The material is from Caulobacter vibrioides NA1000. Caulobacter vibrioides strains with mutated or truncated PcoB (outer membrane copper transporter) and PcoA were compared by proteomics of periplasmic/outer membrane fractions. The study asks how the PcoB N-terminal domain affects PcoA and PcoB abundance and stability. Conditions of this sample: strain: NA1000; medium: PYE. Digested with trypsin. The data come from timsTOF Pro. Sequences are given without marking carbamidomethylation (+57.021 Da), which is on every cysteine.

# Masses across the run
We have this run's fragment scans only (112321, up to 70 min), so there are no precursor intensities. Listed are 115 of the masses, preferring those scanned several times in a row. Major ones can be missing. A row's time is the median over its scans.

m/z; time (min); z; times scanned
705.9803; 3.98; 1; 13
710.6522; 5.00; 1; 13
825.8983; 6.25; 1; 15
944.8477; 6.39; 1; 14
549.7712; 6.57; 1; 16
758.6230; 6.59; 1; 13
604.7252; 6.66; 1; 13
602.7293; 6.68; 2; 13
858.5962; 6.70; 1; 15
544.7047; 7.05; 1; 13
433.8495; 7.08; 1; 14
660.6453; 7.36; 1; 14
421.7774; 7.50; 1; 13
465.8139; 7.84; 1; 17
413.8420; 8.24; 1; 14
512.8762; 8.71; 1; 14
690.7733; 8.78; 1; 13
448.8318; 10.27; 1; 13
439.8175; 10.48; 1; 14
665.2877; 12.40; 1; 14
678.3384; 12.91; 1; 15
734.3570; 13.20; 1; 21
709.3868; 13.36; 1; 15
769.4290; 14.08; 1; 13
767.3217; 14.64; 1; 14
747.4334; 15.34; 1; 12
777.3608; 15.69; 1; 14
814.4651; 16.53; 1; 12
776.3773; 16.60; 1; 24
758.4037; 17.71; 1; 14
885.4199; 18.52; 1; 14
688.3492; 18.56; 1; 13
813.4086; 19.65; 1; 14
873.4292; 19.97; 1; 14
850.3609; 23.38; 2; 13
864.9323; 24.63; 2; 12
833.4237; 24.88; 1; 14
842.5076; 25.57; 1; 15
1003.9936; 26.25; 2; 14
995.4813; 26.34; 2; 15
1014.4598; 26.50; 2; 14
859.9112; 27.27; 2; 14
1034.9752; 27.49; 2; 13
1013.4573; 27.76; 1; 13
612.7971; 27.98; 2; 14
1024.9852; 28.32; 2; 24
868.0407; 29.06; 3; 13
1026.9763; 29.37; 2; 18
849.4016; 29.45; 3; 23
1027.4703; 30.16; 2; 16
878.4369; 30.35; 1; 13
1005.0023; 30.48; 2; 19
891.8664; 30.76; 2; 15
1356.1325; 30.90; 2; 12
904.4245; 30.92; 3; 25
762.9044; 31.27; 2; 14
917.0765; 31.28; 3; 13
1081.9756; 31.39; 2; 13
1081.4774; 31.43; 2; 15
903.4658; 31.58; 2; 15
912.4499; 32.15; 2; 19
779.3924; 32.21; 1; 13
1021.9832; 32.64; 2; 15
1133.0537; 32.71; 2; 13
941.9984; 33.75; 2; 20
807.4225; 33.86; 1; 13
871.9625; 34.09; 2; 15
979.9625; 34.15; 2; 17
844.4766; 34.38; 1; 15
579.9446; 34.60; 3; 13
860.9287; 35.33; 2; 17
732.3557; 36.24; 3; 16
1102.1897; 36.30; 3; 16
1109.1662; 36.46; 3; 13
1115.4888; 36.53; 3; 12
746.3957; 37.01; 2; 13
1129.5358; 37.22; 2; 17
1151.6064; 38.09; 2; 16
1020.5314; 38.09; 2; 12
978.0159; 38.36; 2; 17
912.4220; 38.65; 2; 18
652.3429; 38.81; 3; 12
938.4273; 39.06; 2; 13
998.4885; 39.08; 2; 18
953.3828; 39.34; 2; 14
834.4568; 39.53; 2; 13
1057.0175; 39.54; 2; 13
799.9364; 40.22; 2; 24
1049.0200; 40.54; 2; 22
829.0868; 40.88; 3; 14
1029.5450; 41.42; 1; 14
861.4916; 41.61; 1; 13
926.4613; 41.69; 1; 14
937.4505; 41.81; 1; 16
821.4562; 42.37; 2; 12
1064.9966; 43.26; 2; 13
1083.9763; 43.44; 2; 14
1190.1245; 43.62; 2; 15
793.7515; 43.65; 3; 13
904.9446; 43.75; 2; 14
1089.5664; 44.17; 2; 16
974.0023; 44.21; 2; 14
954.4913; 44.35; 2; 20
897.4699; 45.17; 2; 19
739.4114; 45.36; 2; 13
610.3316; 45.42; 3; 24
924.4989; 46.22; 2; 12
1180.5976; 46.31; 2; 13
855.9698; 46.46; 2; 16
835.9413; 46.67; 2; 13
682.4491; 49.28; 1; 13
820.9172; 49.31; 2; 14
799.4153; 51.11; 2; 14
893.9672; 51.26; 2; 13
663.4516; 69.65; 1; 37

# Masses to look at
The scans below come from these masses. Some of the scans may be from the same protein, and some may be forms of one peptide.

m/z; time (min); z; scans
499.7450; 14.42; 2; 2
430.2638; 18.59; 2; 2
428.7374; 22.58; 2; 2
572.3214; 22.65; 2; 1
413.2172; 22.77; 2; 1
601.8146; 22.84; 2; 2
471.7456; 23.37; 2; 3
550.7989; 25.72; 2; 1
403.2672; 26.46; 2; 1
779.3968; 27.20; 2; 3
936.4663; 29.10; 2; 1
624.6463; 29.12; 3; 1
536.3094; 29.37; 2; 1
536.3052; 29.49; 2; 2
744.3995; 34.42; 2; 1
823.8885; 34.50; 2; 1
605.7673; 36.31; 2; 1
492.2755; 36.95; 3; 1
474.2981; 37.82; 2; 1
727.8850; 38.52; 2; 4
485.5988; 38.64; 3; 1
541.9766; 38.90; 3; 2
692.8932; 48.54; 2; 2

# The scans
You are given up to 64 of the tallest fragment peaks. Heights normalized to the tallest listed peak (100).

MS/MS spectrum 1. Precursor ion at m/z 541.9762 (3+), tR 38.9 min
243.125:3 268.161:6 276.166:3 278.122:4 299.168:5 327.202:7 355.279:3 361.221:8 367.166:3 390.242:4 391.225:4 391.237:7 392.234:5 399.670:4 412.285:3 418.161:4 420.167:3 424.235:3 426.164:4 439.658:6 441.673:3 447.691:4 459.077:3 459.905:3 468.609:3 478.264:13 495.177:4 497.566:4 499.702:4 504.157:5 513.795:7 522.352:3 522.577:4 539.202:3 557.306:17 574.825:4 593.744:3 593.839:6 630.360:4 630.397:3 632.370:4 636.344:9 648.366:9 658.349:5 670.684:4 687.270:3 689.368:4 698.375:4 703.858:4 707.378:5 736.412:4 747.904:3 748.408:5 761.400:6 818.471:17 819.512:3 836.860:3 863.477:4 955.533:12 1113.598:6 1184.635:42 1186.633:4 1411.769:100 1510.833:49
Peak assignments:
y3+: 391.237
y4+: 478.264
y6+: 648.366
y8+: 818.471
y9+: 955.533
y10++: 513.795
y11+: 1113.598
y11++: 557.306
y12+: 1184.635
y14+: 1411.769
y15+: 1510.833
b3+: 327.202
b9+: 863.477
y6-H2O+: 630.360
internal NIA: 299.168
Match: IVNIASAHGLVASPFK
Confidence: very strong, 99%
Source protein: D-xylose 1-dehydrogenase (CCNA_03495, A0A0H3CDF4)

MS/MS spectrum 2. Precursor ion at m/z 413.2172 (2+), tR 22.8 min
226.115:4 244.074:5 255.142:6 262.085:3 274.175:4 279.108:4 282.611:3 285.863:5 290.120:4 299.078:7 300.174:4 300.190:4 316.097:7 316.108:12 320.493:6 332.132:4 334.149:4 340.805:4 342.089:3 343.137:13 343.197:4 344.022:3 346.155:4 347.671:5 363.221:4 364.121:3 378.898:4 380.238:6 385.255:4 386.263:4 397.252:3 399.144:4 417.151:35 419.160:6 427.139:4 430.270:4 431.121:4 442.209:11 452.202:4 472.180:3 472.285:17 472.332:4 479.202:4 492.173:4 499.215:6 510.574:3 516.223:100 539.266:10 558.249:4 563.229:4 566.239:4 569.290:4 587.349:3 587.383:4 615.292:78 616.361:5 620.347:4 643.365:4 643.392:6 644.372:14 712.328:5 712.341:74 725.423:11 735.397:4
Peak assignments:
y2+: 316.108
y3+: 417.151
y4+: 516.223
y5+: 615.292
y6+: 712.341
y3-H2O+: 399.144
y6-H2O++: 347.671
internal TC-H2O: 244.074
internal TC: 262.085
internal VVT: 300.190
Match: LPVVTCH
Confidence: very strong, 99%
Source protein: UPF0246 protein CCNA_03496 (CCNA_03496, B8H5B6)

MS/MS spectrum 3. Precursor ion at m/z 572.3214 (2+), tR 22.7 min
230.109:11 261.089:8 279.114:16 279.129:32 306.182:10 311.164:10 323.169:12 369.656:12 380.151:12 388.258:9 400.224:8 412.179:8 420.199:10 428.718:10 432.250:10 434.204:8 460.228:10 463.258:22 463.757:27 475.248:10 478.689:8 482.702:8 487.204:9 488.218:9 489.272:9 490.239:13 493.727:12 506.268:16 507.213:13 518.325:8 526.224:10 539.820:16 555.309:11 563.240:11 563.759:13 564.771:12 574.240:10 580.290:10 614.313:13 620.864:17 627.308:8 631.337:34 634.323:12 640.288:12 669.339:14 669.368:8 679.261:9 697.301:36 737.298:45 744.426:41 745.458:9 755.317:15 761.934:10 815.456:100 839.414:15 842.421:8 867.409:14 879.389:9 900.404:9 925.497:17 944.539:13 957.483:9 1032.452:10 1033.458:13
Peak assignments:
y4+: 388.258
y6+: 631.337
y7+: 744.426
y8+: 815.456
b4+: 400.224
y6-NH3+: 614.313
y9-H2O+: 925.497
y9-H2O++: 463.258
y9-NH3++: 463.757
b9-NH3+: 867.409
Match: VTQALDQAGIK
Confidence: moderate, 65%
Source protein: Flagellar M-ring protein (fliF, Q04954), if the peptide is right

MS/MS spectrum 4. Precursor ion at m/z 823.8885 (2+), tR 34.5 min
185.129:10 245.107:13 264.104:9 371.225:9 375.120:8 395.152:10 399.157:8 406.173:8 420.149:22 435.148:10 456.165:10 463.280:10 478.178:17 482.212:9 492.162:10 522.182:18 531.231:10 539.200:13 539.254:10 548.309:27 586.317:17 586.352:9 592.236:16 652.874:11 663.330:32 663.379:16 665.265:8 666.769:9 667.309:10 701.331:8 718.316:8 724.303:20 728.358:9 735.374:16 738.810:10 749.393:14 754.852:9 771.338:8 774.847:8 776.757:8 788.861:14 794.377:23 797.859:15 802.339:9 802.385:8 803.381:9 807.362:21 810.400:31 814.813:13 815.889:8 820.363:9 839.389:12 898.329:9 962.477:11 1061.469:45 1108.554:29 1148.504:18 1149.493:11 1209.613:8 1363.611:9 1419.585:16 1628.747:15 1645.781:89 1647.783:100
Peak assignments:
y8+: 1061.469
y8++: 531.231
y9+: 1148.504
y11+: 1363.611
b4+: 371.225
b6+: 586.317
Match: IVASQSPDDPWFER
Confidence: weak, 45%
Source protein: NAD-specific glutamate dehydrogenase GdhZ (gdhZ, A0A0H3C571), if the peptide is right

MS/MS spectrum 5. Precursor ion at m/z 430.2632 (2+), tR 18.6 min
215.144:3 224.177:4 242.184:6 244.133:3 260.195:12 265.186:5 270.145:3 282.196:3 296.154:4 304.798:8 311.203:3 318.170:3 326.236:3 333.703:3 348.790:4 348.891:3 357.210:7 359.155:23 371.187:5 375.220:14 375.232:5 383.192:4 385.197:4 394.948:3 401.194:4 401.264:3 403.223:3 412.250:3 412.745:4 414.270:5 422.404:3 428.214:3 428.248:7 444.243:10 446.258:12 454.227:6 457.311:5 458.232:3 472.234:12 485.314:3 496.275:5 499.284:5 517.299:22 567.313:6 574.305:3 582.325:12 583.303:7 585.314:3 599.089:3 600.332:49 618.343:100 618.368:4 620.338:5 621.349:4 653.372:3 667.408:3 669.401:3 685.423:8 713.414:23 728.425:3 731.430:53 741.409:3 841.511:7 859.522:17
Peak assignments:
y2+: 260.195
y3+: 375.220
y4+: 446.258
y5+: 517.299
y6+: 618.343
y7+: 731.430
b2+: 242.184
b4+: 414.270
b5+: 485.314
b6+: 600.332
b7+: 713.414
b7++: 357.210
y4-H2O+: 428.248
y5-H2O+: 499.284
b2-H2O+: 224.177
b6-H2O+: 582.325
b6-NH3+: 583.303
a5+: 457.311
a7+: 685.423
p+: 859.522
internal TAAD: 359.155
internal AADL: 371.187
Match: KLTAADLK
Confidence: very strong, 99%
Source protein: UPF0246 protein CCNA_03496 (CCNA_03496, B8H5B6)

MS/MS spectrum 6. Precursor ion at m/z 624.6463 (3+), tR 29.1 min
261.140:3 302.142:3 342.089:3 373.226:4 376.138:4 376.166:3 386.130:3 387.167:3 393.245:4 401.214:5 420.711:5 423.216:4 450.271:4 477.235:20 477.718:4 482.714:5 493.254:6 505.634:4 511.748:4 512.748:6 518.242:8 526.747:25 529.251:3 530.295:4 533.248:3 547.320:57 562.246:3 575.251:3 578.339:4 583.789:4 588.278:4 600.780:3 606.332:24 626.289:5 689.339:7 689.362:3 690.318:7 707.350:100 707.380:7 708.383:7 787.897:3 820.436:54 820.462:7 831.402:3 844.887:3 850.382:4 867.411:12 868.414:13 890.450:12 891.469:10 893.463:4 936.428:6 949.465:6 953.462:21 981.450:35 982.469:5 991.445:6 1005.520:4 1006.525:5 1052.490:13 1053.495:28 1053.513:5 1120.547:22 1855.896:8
Peak assignments:
y3+: 393.245
y4+: 450.271
y5+: 547.320
y6+: 707.350
y7+: 820.436
y8+: 891.469
y9+: 1005.520
b5+: 493.254
b6+: 606.332
b7+: 707.380
b8+: 867.411
b9+: 981.450
b10+: 1052.490
b10++: 526.747
y5-NH3+: 530.295
y6-NH3+: 690.318
b7-H2O+: 689.362
b8-NH3+: 850.382
b9-NH3++: 482.714
b10-NH3++: 518.242
a6+: 578.339
a9+: 953.462
internal PGFV: 401.214
b8+ isotope: 868.414
y9+ isotope: 1006.525
Match: VAQHGITCNAICPGFVK
Confidence: very strong, 99%
Source protein: D-xylose 1-dehydrogenase (CCNA_03495, A0A0H3CDF4)

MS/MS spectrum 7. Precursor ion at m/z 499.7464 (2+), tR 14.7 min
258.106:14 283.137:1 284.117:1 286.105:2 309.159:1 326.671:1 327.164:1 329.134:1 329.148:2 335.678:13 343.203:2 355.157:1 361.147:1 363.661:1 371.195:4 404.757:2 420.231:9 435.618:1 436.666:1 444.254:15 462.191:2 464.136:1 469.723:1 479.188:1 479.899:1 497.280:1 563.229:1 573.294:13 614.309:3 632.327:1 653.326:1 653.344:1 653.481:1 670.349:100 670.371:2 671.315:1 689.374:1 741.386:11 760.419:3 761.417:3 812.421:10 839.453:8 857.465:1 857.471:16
Peak assignments:
y3+: 343.203
y4+: 444.254
y5+: 573.294
y6+: 670.349
y6++: 335.678
y7+: 741.386
y7++: 371.195
y8+: 812.421
b3+: 258.106
b4+: 329.148
y6-NH3+: 653.326
y6-H2O++: 326.671
y6-NH3++: 327.164
internal DAAP: 355.157
Match: ADAAPETPAR
Confidence: very strong, 99%
Source protein: DegP/HtrA-family serine protease (CCNA_01341, A0A0H3C696)

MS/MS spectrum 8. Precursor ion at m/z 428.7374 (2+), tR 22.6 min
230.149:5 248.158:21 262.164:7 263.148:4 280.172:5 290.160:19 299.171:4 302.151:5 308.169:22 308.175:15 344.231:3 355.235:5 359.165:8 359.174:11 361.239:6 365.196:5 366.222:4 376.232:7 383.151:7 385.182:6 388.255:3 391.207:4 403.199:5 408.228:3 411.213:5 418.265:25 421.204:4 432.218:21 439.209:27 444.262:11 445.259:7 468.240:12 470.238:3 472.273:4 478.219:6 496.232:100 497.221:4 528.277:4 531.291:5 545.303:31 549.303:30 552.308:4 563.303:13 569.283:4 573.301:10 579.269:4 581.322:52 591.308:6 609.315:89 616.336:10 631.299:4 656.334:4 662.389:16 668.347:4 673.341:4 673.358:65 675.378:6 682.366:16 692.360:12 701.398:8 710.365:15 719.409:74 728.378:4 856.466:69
Peak assignments:
y2+: 248.158
y3+: 361.239
y4+: 418.265
y5+: 549.303
y6+: 662.389
y7+: 719.409
b3+: 308.169
b4+: 439.209
b5+: 496.232
b6+: 609.315
b7+: 710.365
y2-H2O+: 230.149
y5-H2O+: 531.291
y7-H2O+: 701.398
b3-H2O+: 290.160
b4-H2O+: 421.204
b5-H2O+: 478.219
b6-H2O+: 591.308
b7-H2O+: 692.360
a3+: 280.172
a4+: 411.213
a5+: 468.240
a6+: 581.322
a7+: 682.366
p+: 856.466
internal GIM: 302.151
internal GIMG: 359.174
internal MGLT: 403.199
Match: HGIMGLTK
Confidence: very strong, 99%
Source protein: D-xylose 1-dehydrogenase (CCNA_03495, A0A0H3CDF4)

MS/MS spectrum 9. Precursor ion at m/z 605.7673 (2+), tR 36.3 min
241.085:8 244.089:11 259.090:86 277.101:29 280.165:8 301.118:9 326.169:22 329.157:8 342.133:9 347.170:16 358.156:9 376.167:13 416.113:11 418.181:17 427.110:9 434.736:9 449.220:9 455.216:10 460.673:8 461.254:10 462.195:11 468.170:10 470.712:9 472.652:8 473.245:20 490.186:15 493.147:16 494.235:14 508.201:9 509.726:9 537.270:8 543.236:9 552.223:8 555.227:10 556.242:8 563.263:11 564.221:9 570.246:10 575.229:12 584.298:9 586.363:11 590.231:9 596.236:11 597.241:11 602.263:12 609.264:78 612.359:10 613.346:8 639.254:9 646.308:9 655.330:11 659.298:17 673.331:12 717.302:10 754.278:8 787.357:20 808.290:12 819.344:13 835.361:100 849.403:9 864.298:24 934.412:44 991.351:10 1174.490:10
Peak assignments:
y2+: 277.101
y3+: 376.167
y5+: 602.263
y6+: 717.302
b3+: 347.170
b4+: 494.235
b5+: 609.264
b7+: 835.361
b8+: 934.412
y2-H2O+: 259.090
y3-H2O+: 358.156
b3-H2O+: 329.157
p-NH3++: 597.241
internal PEV: 326.169
internal QAFD: 462.195
Match: FQAFDPEVEE
Confidence: strong, 95%
Source protein: UPF0246 protein CCNA_03496 (CCNA_03496, B8H5B6)

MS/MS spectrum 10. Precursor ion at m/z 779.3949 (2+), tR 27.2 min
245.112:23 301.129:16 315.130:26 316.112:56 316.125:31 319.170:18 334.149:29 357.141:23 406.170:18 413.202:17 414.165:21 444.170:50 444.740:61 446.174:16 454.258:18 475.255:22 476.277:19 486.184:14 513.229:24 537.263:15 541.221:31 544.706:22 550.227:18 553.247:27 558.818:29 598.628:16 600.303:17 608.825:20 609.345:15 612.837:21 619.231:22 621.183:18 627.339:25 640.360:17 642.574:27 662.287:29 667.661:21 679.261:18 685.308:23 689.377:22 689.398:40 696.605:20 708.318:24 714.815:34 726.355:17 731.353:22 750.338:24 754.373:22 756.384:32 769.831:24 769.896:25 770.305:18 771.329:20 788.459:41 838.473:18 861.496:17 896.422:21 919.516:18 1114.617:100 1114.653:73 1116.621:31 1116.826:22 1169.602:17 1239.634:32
Peak assignments:
y3+: 319.170
y5+: 475.255
y8+: 788.459
y12+: 1114.617
b3+: 316.112
b4+: 444.170
b5+: 541.221
y13-H2O++: 612.837
a5+: 513.229
Match: DAEQPSAAVTIGVGSR
Confidence: strong, 85%
Source protein: Flagellar M-ring protein (fliF, Q04954)

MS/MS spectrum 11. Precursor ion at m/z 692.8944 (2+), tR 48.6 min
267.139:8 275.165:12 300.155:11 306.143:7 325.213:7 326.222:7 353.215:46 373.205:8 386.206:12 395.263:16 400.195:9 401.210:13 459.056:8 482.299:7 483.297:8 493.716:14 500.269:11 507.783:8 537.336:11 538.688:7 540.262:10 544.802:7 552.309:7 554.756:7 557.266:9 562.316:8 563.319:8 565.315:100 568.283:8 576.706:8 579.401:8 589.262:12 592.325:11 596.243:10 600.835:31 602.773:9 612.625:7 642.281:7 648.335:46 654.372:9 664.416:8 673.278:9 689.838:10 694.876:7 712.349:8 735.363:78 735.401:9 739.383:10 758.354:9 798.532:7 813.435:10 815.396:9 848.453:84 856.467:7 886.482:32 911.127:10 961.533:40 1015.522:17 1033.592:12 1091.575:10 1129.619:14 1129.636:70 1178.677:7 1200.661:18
Peak assignments:
y5+: 648.335
y6+: 735.363
y7+: 848.453
y8+: 961.533
y10+: 1129.619
y10++: 565.315
y11+: 1200.661
y11++: 600.835
b4+: 353.215
b6+: 537.336
y3-H2O+: 386.206
y9-H2O++: 507.783
y11-NH3++: 592.325
internal PAIL: 395.263
internal PAILS: 482.299
Match: ALAPAILSPFEQK
Confidence: very strong, 99%
Source protein: NAD-specific glutamate dehydrogenase GdhZ (gdhZ, A0A0H3C571)

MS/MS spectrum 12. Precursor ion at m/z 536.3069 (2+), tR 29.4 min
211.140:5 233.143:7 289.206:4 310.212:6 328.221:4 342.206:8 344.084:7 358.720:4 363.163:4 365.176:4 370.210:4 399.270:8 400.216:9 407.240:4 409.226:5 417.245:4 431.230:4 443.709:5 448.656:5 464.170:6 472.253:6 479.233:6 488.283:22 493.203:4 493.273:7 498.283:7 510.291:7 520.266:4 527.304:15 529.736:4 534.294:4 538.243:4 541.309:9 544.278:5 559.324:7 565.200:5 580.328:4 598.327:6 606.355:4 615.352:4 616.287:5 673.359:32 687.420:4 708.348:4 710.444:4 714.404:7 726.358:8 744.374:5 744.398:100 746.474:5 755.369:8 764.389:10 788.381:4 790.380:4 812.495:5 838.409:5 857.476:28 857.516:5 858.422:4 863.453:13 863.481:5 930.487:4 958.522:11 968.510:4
Peak assignments:
y3+: 417.245
y4+: 488.283
y5+: 559.324
y6+: 673.359
y7+: 744.398
y8+: 857.476
y9+: 958.522
b3+: 328.221
y3-NH3+: 400.216
y5-H2O+: 541.309
b3-H2O+: 310.212
p-H2O++: 527.304
internal IANA: 370.210
Match: LTIANAALRE
Confidence: very strong, 99%
Source protein: NAD-specific glutamate dehydrogenase GdhZ (gdhZ, A0A0H3C571)

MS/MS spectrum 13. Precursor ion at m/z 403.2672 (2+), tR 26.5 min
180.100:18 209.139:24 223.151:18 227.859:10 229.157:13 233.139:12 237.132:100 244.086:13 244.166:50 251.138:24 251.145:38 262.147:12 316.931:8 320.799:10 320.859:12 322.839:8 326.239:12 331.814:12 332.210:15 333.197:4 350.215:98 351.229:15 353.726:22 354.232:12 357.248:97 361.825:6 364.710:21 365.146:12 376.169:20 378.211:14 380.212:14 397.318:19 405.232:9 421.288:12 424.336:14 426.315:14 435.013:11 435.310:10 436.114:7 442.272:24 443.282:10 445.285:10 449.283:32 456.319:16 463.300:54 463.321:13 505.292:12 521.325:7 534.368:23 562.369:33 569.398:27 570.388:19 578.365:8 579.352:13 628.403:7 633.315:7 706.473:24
Peak assignments:
y2+: 244.166
y3+: 357.248
y4+: 456.319
y5+: 569.398
y6+: 706.473
y6++: 353.726
b2+: 237.132
b3+: 350.215
b4+: 449.283
b5+: 562.369
b3-H2O+: 332.210
a2+: 209.139
a4+: 421.288
internal LVL: 326.239
internal HLVL: 463.300
Match: VHLVLPK
Confidence: very strong, 98%
Source protein: Flagellar M-ring protein (fliF, Q04954)

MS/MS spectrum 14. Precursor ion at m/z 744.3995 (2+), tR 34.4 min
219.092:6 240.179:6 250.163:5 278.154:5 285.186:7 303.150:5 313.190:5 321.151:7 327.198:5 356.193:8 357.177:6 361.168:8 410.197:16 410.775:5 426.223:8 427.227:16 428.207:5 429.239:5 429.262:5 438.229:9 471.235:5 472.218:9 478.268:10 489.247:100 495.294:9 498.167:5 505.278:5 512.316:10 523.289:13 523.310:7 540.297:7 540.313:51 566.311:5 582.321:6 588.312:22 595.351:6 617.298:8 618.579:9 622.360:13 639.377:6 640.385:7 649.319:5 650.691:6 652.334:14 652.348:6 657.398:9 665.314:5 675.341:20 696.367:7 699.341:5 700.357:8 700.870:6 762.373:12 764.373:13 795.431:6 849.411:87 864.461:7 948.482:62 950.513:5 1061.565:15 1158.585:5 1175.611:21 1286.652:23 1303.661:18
Peak assignments:
y2+: 278.154
y4+: 489.247
y5+: 588.312
y6+: 675.341
y7+: 762.373
y8+: 849.411
y9+: 948.482
y10+: 1061.565
y11+: 1175.611
y12+: 1303.661
y12++: 652.334
b3+: 313.190
b4+: 427.227
b5+: 540.313
b6+: 639.377
y4-H2O+: 471.235
y4-NH3+: 472.218
y11-NH3+: 1158.585
y12-NH3+: 1286.652
y13-NH3++: 700.357
b4-NH3+: 410.197
b5-NH3+: 523.289
b6-NH3+: 622.360
b8-H2O+: 795.431
a5+: 512.316
internal IQN: 356.193
internal VSSS: 361.168
Match: AIQNLVSSSVPNMK
Confidence: very strong, 99%
Source protein: Flagellar M-ring protein (fliF, Q04954)

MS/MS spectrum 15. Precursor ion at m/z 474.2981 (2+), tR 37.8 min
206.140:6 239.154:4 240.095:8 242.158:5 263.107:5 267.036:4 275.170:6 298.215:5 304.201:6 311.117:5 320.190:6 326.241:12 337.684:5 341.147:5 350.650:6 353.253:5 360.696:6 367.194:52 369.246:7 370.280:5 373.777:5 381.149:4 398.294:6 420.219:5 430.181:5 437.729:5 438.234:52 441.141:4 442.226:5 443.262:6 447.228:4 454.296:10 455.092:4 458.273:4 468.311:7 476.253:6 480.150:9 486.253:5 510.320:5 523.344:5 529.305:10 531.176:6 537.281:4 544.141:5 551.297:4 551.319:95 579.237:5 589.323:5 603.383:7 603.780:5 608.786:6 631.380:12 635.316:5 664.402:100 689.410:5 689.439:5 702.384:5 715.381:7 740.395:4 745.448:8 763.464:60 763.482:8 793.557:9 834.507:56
Peak assignments:
y3+: 367.194
y4+: 438.234
y5+: 551.319
y6+: 664.402
y7+: 763.464
y8+: 834.507
internal VLL: 326.241
Match: LAVLLAYGK
Confidence: very strong, 99%
Source protein: NAD-specific glutamate dehydrogenase GdhZ (gdhZ, A0A0H3C571)

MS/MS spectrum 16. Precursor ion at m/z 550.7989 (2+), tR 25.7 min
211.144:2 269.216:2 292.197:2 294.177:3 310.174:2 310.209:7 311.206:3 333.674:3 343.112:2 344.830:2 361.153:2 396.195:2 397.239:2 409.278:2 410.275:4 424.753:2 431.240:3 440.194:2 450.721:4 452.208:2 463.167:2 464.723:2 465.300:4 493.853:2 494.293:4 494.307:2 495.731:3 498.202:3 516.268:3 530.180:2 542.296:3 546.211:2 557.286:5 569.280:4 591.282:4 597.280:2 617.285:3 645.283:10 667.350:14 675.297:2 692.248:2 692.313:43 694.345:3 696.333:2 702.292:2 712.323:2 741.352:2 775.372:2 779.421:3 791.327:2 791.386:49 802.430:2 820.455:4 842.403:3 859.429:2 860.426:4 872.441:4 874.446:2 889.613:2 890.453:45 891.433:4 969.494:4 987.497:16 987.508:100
Against scan 2, this peptide measures about 275.16 Da heavier. Moved by the same mass: scan 2's y2+ to 591.282 (y4+ here), y3+ to 692.313 (y5+ here), y4+ to 791.386 (y6+ here), y5+ to 890.453 (y7+ here), y6+ to 987.508 (y8+ here).
Peak assignments:
y2+: 294.177
y3+: 431.240
y4+: 591.282
y5+: 692.313
y6+: 791.386
y6++: 396.195
y7+: 890.453
y8+: 987.508
b2+: 211.144
b3+: 310.209
b4+: 409.278
y5-NH3+: 675.297
y7-H2O+: 872.441
y8-H2O+: 969.494
b3-H2O+: 292.197
p-NH3++: 542.296
internal VTC: 361.153
internal TCHF: 546.211
Match: LPVVTCHFK
Confidence: very strong, 99%
Source protein: UPF0246 protein CCNA_03496 (CCNA_03496, B8H5B6)

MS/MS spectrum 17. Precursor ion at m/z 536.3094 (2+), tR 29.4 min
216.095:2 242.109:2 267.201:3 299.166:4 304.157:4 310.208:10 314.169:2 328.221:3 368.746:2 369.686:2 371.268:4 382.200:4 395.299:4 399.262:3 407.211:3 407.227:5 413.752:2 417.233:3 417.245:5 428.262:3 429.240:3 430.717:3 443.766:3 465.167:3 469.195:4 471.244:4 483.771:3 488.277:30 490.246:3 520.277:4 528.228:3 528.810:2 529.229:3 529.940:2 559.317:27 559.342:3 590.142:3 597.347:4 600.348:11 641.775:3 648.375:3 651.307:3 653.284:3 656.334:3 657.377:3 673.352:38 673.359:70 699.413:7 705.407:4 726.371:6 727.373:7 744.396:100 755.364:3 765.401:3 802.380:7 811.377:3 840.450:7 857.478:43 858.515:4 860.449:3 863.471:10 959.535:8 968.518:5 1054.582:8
The same precursor as scan 12 and at about the same time. Recurring here: scan 12's b3+, y3+, y4+, y5+, y6+, y7+ and y8+.
Peak assignments:
y2+: 304.157
y3+: 417.245
y4+: 488.277
y5+: 559.317
y6+: 673.359
y7+: 744.396
y8+: 857.478
y8++: 429.240
b3+: 328.221
b4+: 399.262
y6-NH3+: 656.334
y7-NH3+: 727.373
y8-NH3+: 840.450
b3-H2O+: 310.208
Match: LTIANAALRE
Confidence: very strong, 99%
Source protein: NAD-specific glutamate dehydrogenase GdhZ (gdhZ, A0A0H3C571)

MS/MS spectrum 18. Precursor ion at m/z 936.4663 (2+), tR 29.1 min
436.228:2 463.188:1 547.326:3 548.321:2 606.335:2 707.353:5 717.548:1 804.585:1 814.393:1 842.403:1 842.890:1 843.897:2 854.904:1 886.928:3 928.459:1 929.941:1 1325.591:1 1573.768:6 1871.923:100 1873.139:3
The same neutral mass as scan 6, at another charge and at about the same time. Recurring here: that scan's b6+, y5+ and y6+.
Peak assignments:
y5+: 547.326
y6+: 707.353
y14+: 1573.768
y16++: 886.928
b4+: 436.228
b6+: 606.335
b12+: 1325.591
y15-H2O++: 842.403
y15-NH3++: 842.890
b16-NH3++: 854.904
p+: 1871.923
Match: VAQHGITCNAICPGFVK
Confidence: strong, 90%
Source protein: D-xylose 1-dehydrogenase (CCNA_03495, A0A0H3CDF4)

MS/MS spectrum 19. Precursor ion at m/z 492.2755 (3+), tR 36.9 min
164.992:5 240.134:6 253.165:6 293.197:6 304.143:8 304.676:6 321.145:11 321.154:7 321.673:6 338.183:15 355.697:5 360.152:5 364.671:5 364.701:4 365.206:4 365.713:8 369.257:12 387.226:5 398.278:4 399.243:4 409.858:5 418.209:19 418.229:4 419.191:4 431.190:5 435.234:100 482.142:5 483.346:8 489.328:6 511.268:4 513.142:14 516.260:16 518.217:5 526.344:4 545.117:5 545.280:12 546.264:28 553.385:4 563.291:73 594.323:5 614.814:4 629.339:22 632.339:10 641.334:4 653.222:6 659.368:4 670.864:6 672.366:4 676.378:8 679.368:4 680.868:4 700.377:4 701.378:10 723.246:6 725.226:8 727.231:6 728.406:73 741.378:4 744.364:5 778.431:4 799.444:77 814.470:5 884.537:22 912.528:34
Peak assignments:
y2+: 338.183
y3+: 435.234
y4+: 563.291
y5+: 676.378
b3+: 369.257
b6+: 728.406
b7+: 799.444
b8+: 912.528
y2-NH3+: 321.154
y3-NH3+: 418.209
y4-H2O+: 545.280
y4-NH3+: 546.264
y11-H2O++: 679.368
b6-H2O++: 355.697
a8+: 884.537
internal PFD: 360.152
internal PFDA: 431.190
Match: VLRPFDALQPYR
Confidence: very strong, 99%
Source protein: UPF0246 protein CCNA_03496 (CCNA_03496, B8H5B6)

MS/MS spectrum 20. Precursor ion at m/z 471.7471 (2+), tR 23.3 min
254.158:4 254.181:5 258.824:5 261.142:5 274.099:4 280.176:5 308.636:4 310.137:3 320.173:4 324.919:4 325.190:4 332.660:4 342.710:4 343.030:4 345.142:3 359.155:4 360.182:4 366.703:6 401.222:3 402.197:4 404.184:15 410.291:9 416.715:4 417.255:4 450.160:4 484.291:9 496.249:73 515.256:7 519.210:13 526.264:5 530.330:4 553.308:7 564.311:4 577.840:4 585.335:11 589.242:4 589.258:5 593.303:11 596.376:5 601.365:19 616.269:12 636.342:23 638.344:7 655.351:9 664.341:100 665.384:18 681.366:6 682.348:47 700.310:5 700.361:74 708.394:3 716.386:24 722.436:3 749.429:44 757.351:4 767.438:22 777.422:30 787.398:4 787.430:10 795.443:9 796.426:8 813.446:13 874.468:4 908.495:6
Peak assignments:
y2+: 261.142
y5+: 585.335
y6+: 700.361
y7+: 813.446
b6+: 682.348
b7+: 795.443
y7-NH3+: 796.426
b4-H2O+: 496.249
b5-H2O+: 593.303
b6-H2O+: 664.341
b7-H2O+: 777.422
a7+: 767.438
Match: ELDRPALE
Confidence: very strong, 99%
Source protein: UPF0246 protein CCNA_03496 (CCNA_03496, B8H5B6)

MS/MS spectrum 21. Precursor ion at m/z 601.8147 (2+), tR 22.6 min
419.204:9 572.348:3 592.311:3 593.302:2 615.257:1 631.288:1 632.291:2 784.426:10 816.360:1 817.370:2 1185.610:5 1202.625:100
Peak assignments:
y5+: 572.348
y7+: 784.426
b3+: 419.204
b7+: 816.360
p-NH3++: 593.302
p+: 1202.625
Match: RFDPDGQVIR
Confidence: strong, 90%
Source protein: Flagellar M-ring protein (fliF, Q04954)

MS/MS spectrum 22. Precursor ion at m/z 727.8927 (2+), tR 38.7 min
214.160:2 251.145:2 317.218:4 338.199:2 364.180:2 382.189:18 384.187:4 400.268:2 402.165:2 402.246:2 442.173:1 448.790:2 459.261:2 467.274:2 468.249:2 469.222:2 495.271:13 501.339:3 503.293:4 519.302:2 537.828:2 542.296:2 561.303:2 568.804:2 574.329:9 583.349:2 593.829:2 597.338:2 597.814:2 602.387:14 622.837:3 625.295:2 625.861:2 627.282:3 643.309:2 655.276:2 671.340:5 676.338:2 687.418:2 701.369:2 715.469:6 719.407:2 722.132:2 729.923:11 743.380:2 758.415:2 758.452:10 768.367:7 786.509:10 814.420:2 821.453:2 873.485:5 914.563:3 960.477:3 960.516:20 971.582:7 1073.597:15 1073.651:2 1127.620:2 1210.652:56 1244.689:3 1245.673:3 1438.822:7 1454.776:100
Peak assignments:
y3+: 402.246
y4+: 503.293
y5+: 574.329
y6+: 687.418
y7+: 758.452
y8+: 873.485
y9+: 960.516
y10+: 1073.597
y11+: 1210.652
y12++: 671.340
b3+: 382.189
b4+: 495.271
b7+: 768.367
b3-H2O+: 364.180
p+: 1454.776
internal MHIS: 469.222
Match: LMHISDALATLNR
Confidence: very strong, 99%
Source protein: UPF0246 protein CCNA_03496 (CCNA_03496, B8H5B6)

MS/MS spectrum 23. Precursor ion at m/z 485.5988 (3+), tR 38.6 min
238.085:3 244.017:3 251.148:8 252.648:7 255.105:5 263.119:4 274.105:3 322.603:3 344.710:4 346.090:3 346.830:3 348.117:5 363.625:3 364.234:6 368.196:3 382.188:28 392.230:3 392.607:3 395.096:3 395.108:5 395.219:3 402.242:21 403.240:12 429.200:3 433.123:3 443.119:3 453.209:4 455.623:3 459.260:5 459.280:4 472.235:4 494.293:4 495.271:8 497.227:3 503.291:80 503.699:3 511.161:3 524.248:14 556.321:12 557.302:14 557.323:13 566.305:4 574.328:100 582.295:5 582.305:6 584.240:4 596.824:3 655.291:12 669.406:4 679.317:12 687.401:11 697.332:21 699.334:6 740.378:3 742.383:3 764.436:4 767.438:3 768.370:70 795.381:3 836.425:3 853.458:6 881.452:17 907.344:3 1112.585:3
Same neutral mass as scan 22, at another charge and at about the same time. Shared peaks include that scan's b3+, b4+, b7+, y3+, y4+, y5+ and y6+.
Peak assignments:
y3+: 402.242
y4+: 503.291
y5+: 574.328
y6+: 687.401
b3+: 382.188
b4+: 495.271
b5+: 582.305
b6+: 697.332
b7+: 768.370
b8+: 881.452
y5-H2O+: 556.321
y5-NH3+: 557.302
y6-H2O+: 669.406
y11-H2O++: 596.824
b6-H2O+: 679.317
a7+: 740.378
a8+: 853.458
internal HI: 251.148
internal SDA: 274.105
internal HISD: 453.209
Match: LMHISDALATLNR
Confidence: very strong, 99%
Source protein: UPF0246 protein CCNA_03496 (CCNA_03496, B8H5B6)

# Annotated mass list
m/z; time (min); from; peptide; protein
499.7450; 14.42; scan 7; ADAAPETPAR; DegP/HtrA-family serine protease (A0A0H3C696)
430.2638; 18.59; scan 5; KLTAADLK; CCNA_03496
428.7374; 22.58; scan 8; HGIMGLTK; D-xylose 1-dehydrogenase (A0A0H3CDF4)
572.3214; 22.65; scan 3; VTQALDQAGIK (uncertain); fliF, if the peptide is right
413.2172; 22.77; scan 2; LPVVTCH; CCNA_03496
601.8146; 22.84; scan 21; RFDPDGQVIR; fliF
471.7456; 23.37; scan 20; ELDRPALE; CCNA_03496
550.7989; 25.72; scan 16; LPVVTCHFK; CCNA_03496
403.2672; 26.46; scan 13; VHLVLPK; fliF
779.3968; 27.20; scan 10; DAEQPSAAVTIGVGSR; fliF
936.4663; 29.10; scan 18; VAQHGITCNAICPGFVK; D-xylose 1-dehydrogenase (A0A0H3CDF4)
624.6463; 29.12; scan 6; VAQHGITCNAICPGFVK; D-xylose 1-dehydrogenase (A0A0H3CDF4)
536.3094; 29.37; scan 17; LTIANAALRE; gdhZ
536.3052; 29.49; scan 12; LTIANAALRE; gdhZ
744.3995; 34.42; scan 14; AIQNLVSSSVPNMK; fliF
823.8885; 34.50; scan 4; IVASQSPDDPWFER (only a guess); gdhZ, if the peptide is right
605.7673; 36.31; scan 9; FQAFDPEVEE; CCNA_03496
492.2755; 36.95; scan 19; VLRPFDALQPYR; CCNA_03496
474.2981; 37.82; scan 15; LAVLLAYGK; gdhZ
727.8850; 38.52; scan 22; LMHISDALATLNR; CCNA_03496
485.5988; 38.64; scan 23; LMHISDALATLNR; CCNA_03496
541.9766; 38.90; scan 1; IVNIASAHGLVASPFK; D-xylose 1-dehydrogenase (A0A0H3CDF4)
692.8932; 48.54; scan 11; ALAPAILSPFEQK; gdhZ

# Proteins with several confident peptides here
- Scans 1, 6, 8 and 18: 3 peptides of D-xylose 1-dehydrogenase (CCNA_03495, A0A0H3CDF4). These scans cover residues 142-157, 165-172 and 178-194 of its 265 residues.
- Scans 2, 5, 9, 16, 19, 20, 22 and 23: 7 peptides of UPF0246 protein CCNA_03496 (CCNA_03496, B8H5B6). These scans cover residues 40-47, 49-61, 64-73, 93-100, 115-126 and 184-192 of its 255 residues.
- Scans 10, 13, 14 and 21: 4 peptides of Flagellar M-ring protein (fliF, Q04954). These scans cover residues 129-135, 142-157, 166-179 and 253-262 of its 536 residues. Scan 3 may belong here too.
- Scans 11, 12, 15 and 17: 3 peptides of NAD-specific glutamate dehydrogenase GdhZ (gdhZ, A0A0H3C571). These scans cover residues 1265-1273, 1428-1440 and 1593-1602 of its 1607 residues. Scan 4 may belong here too.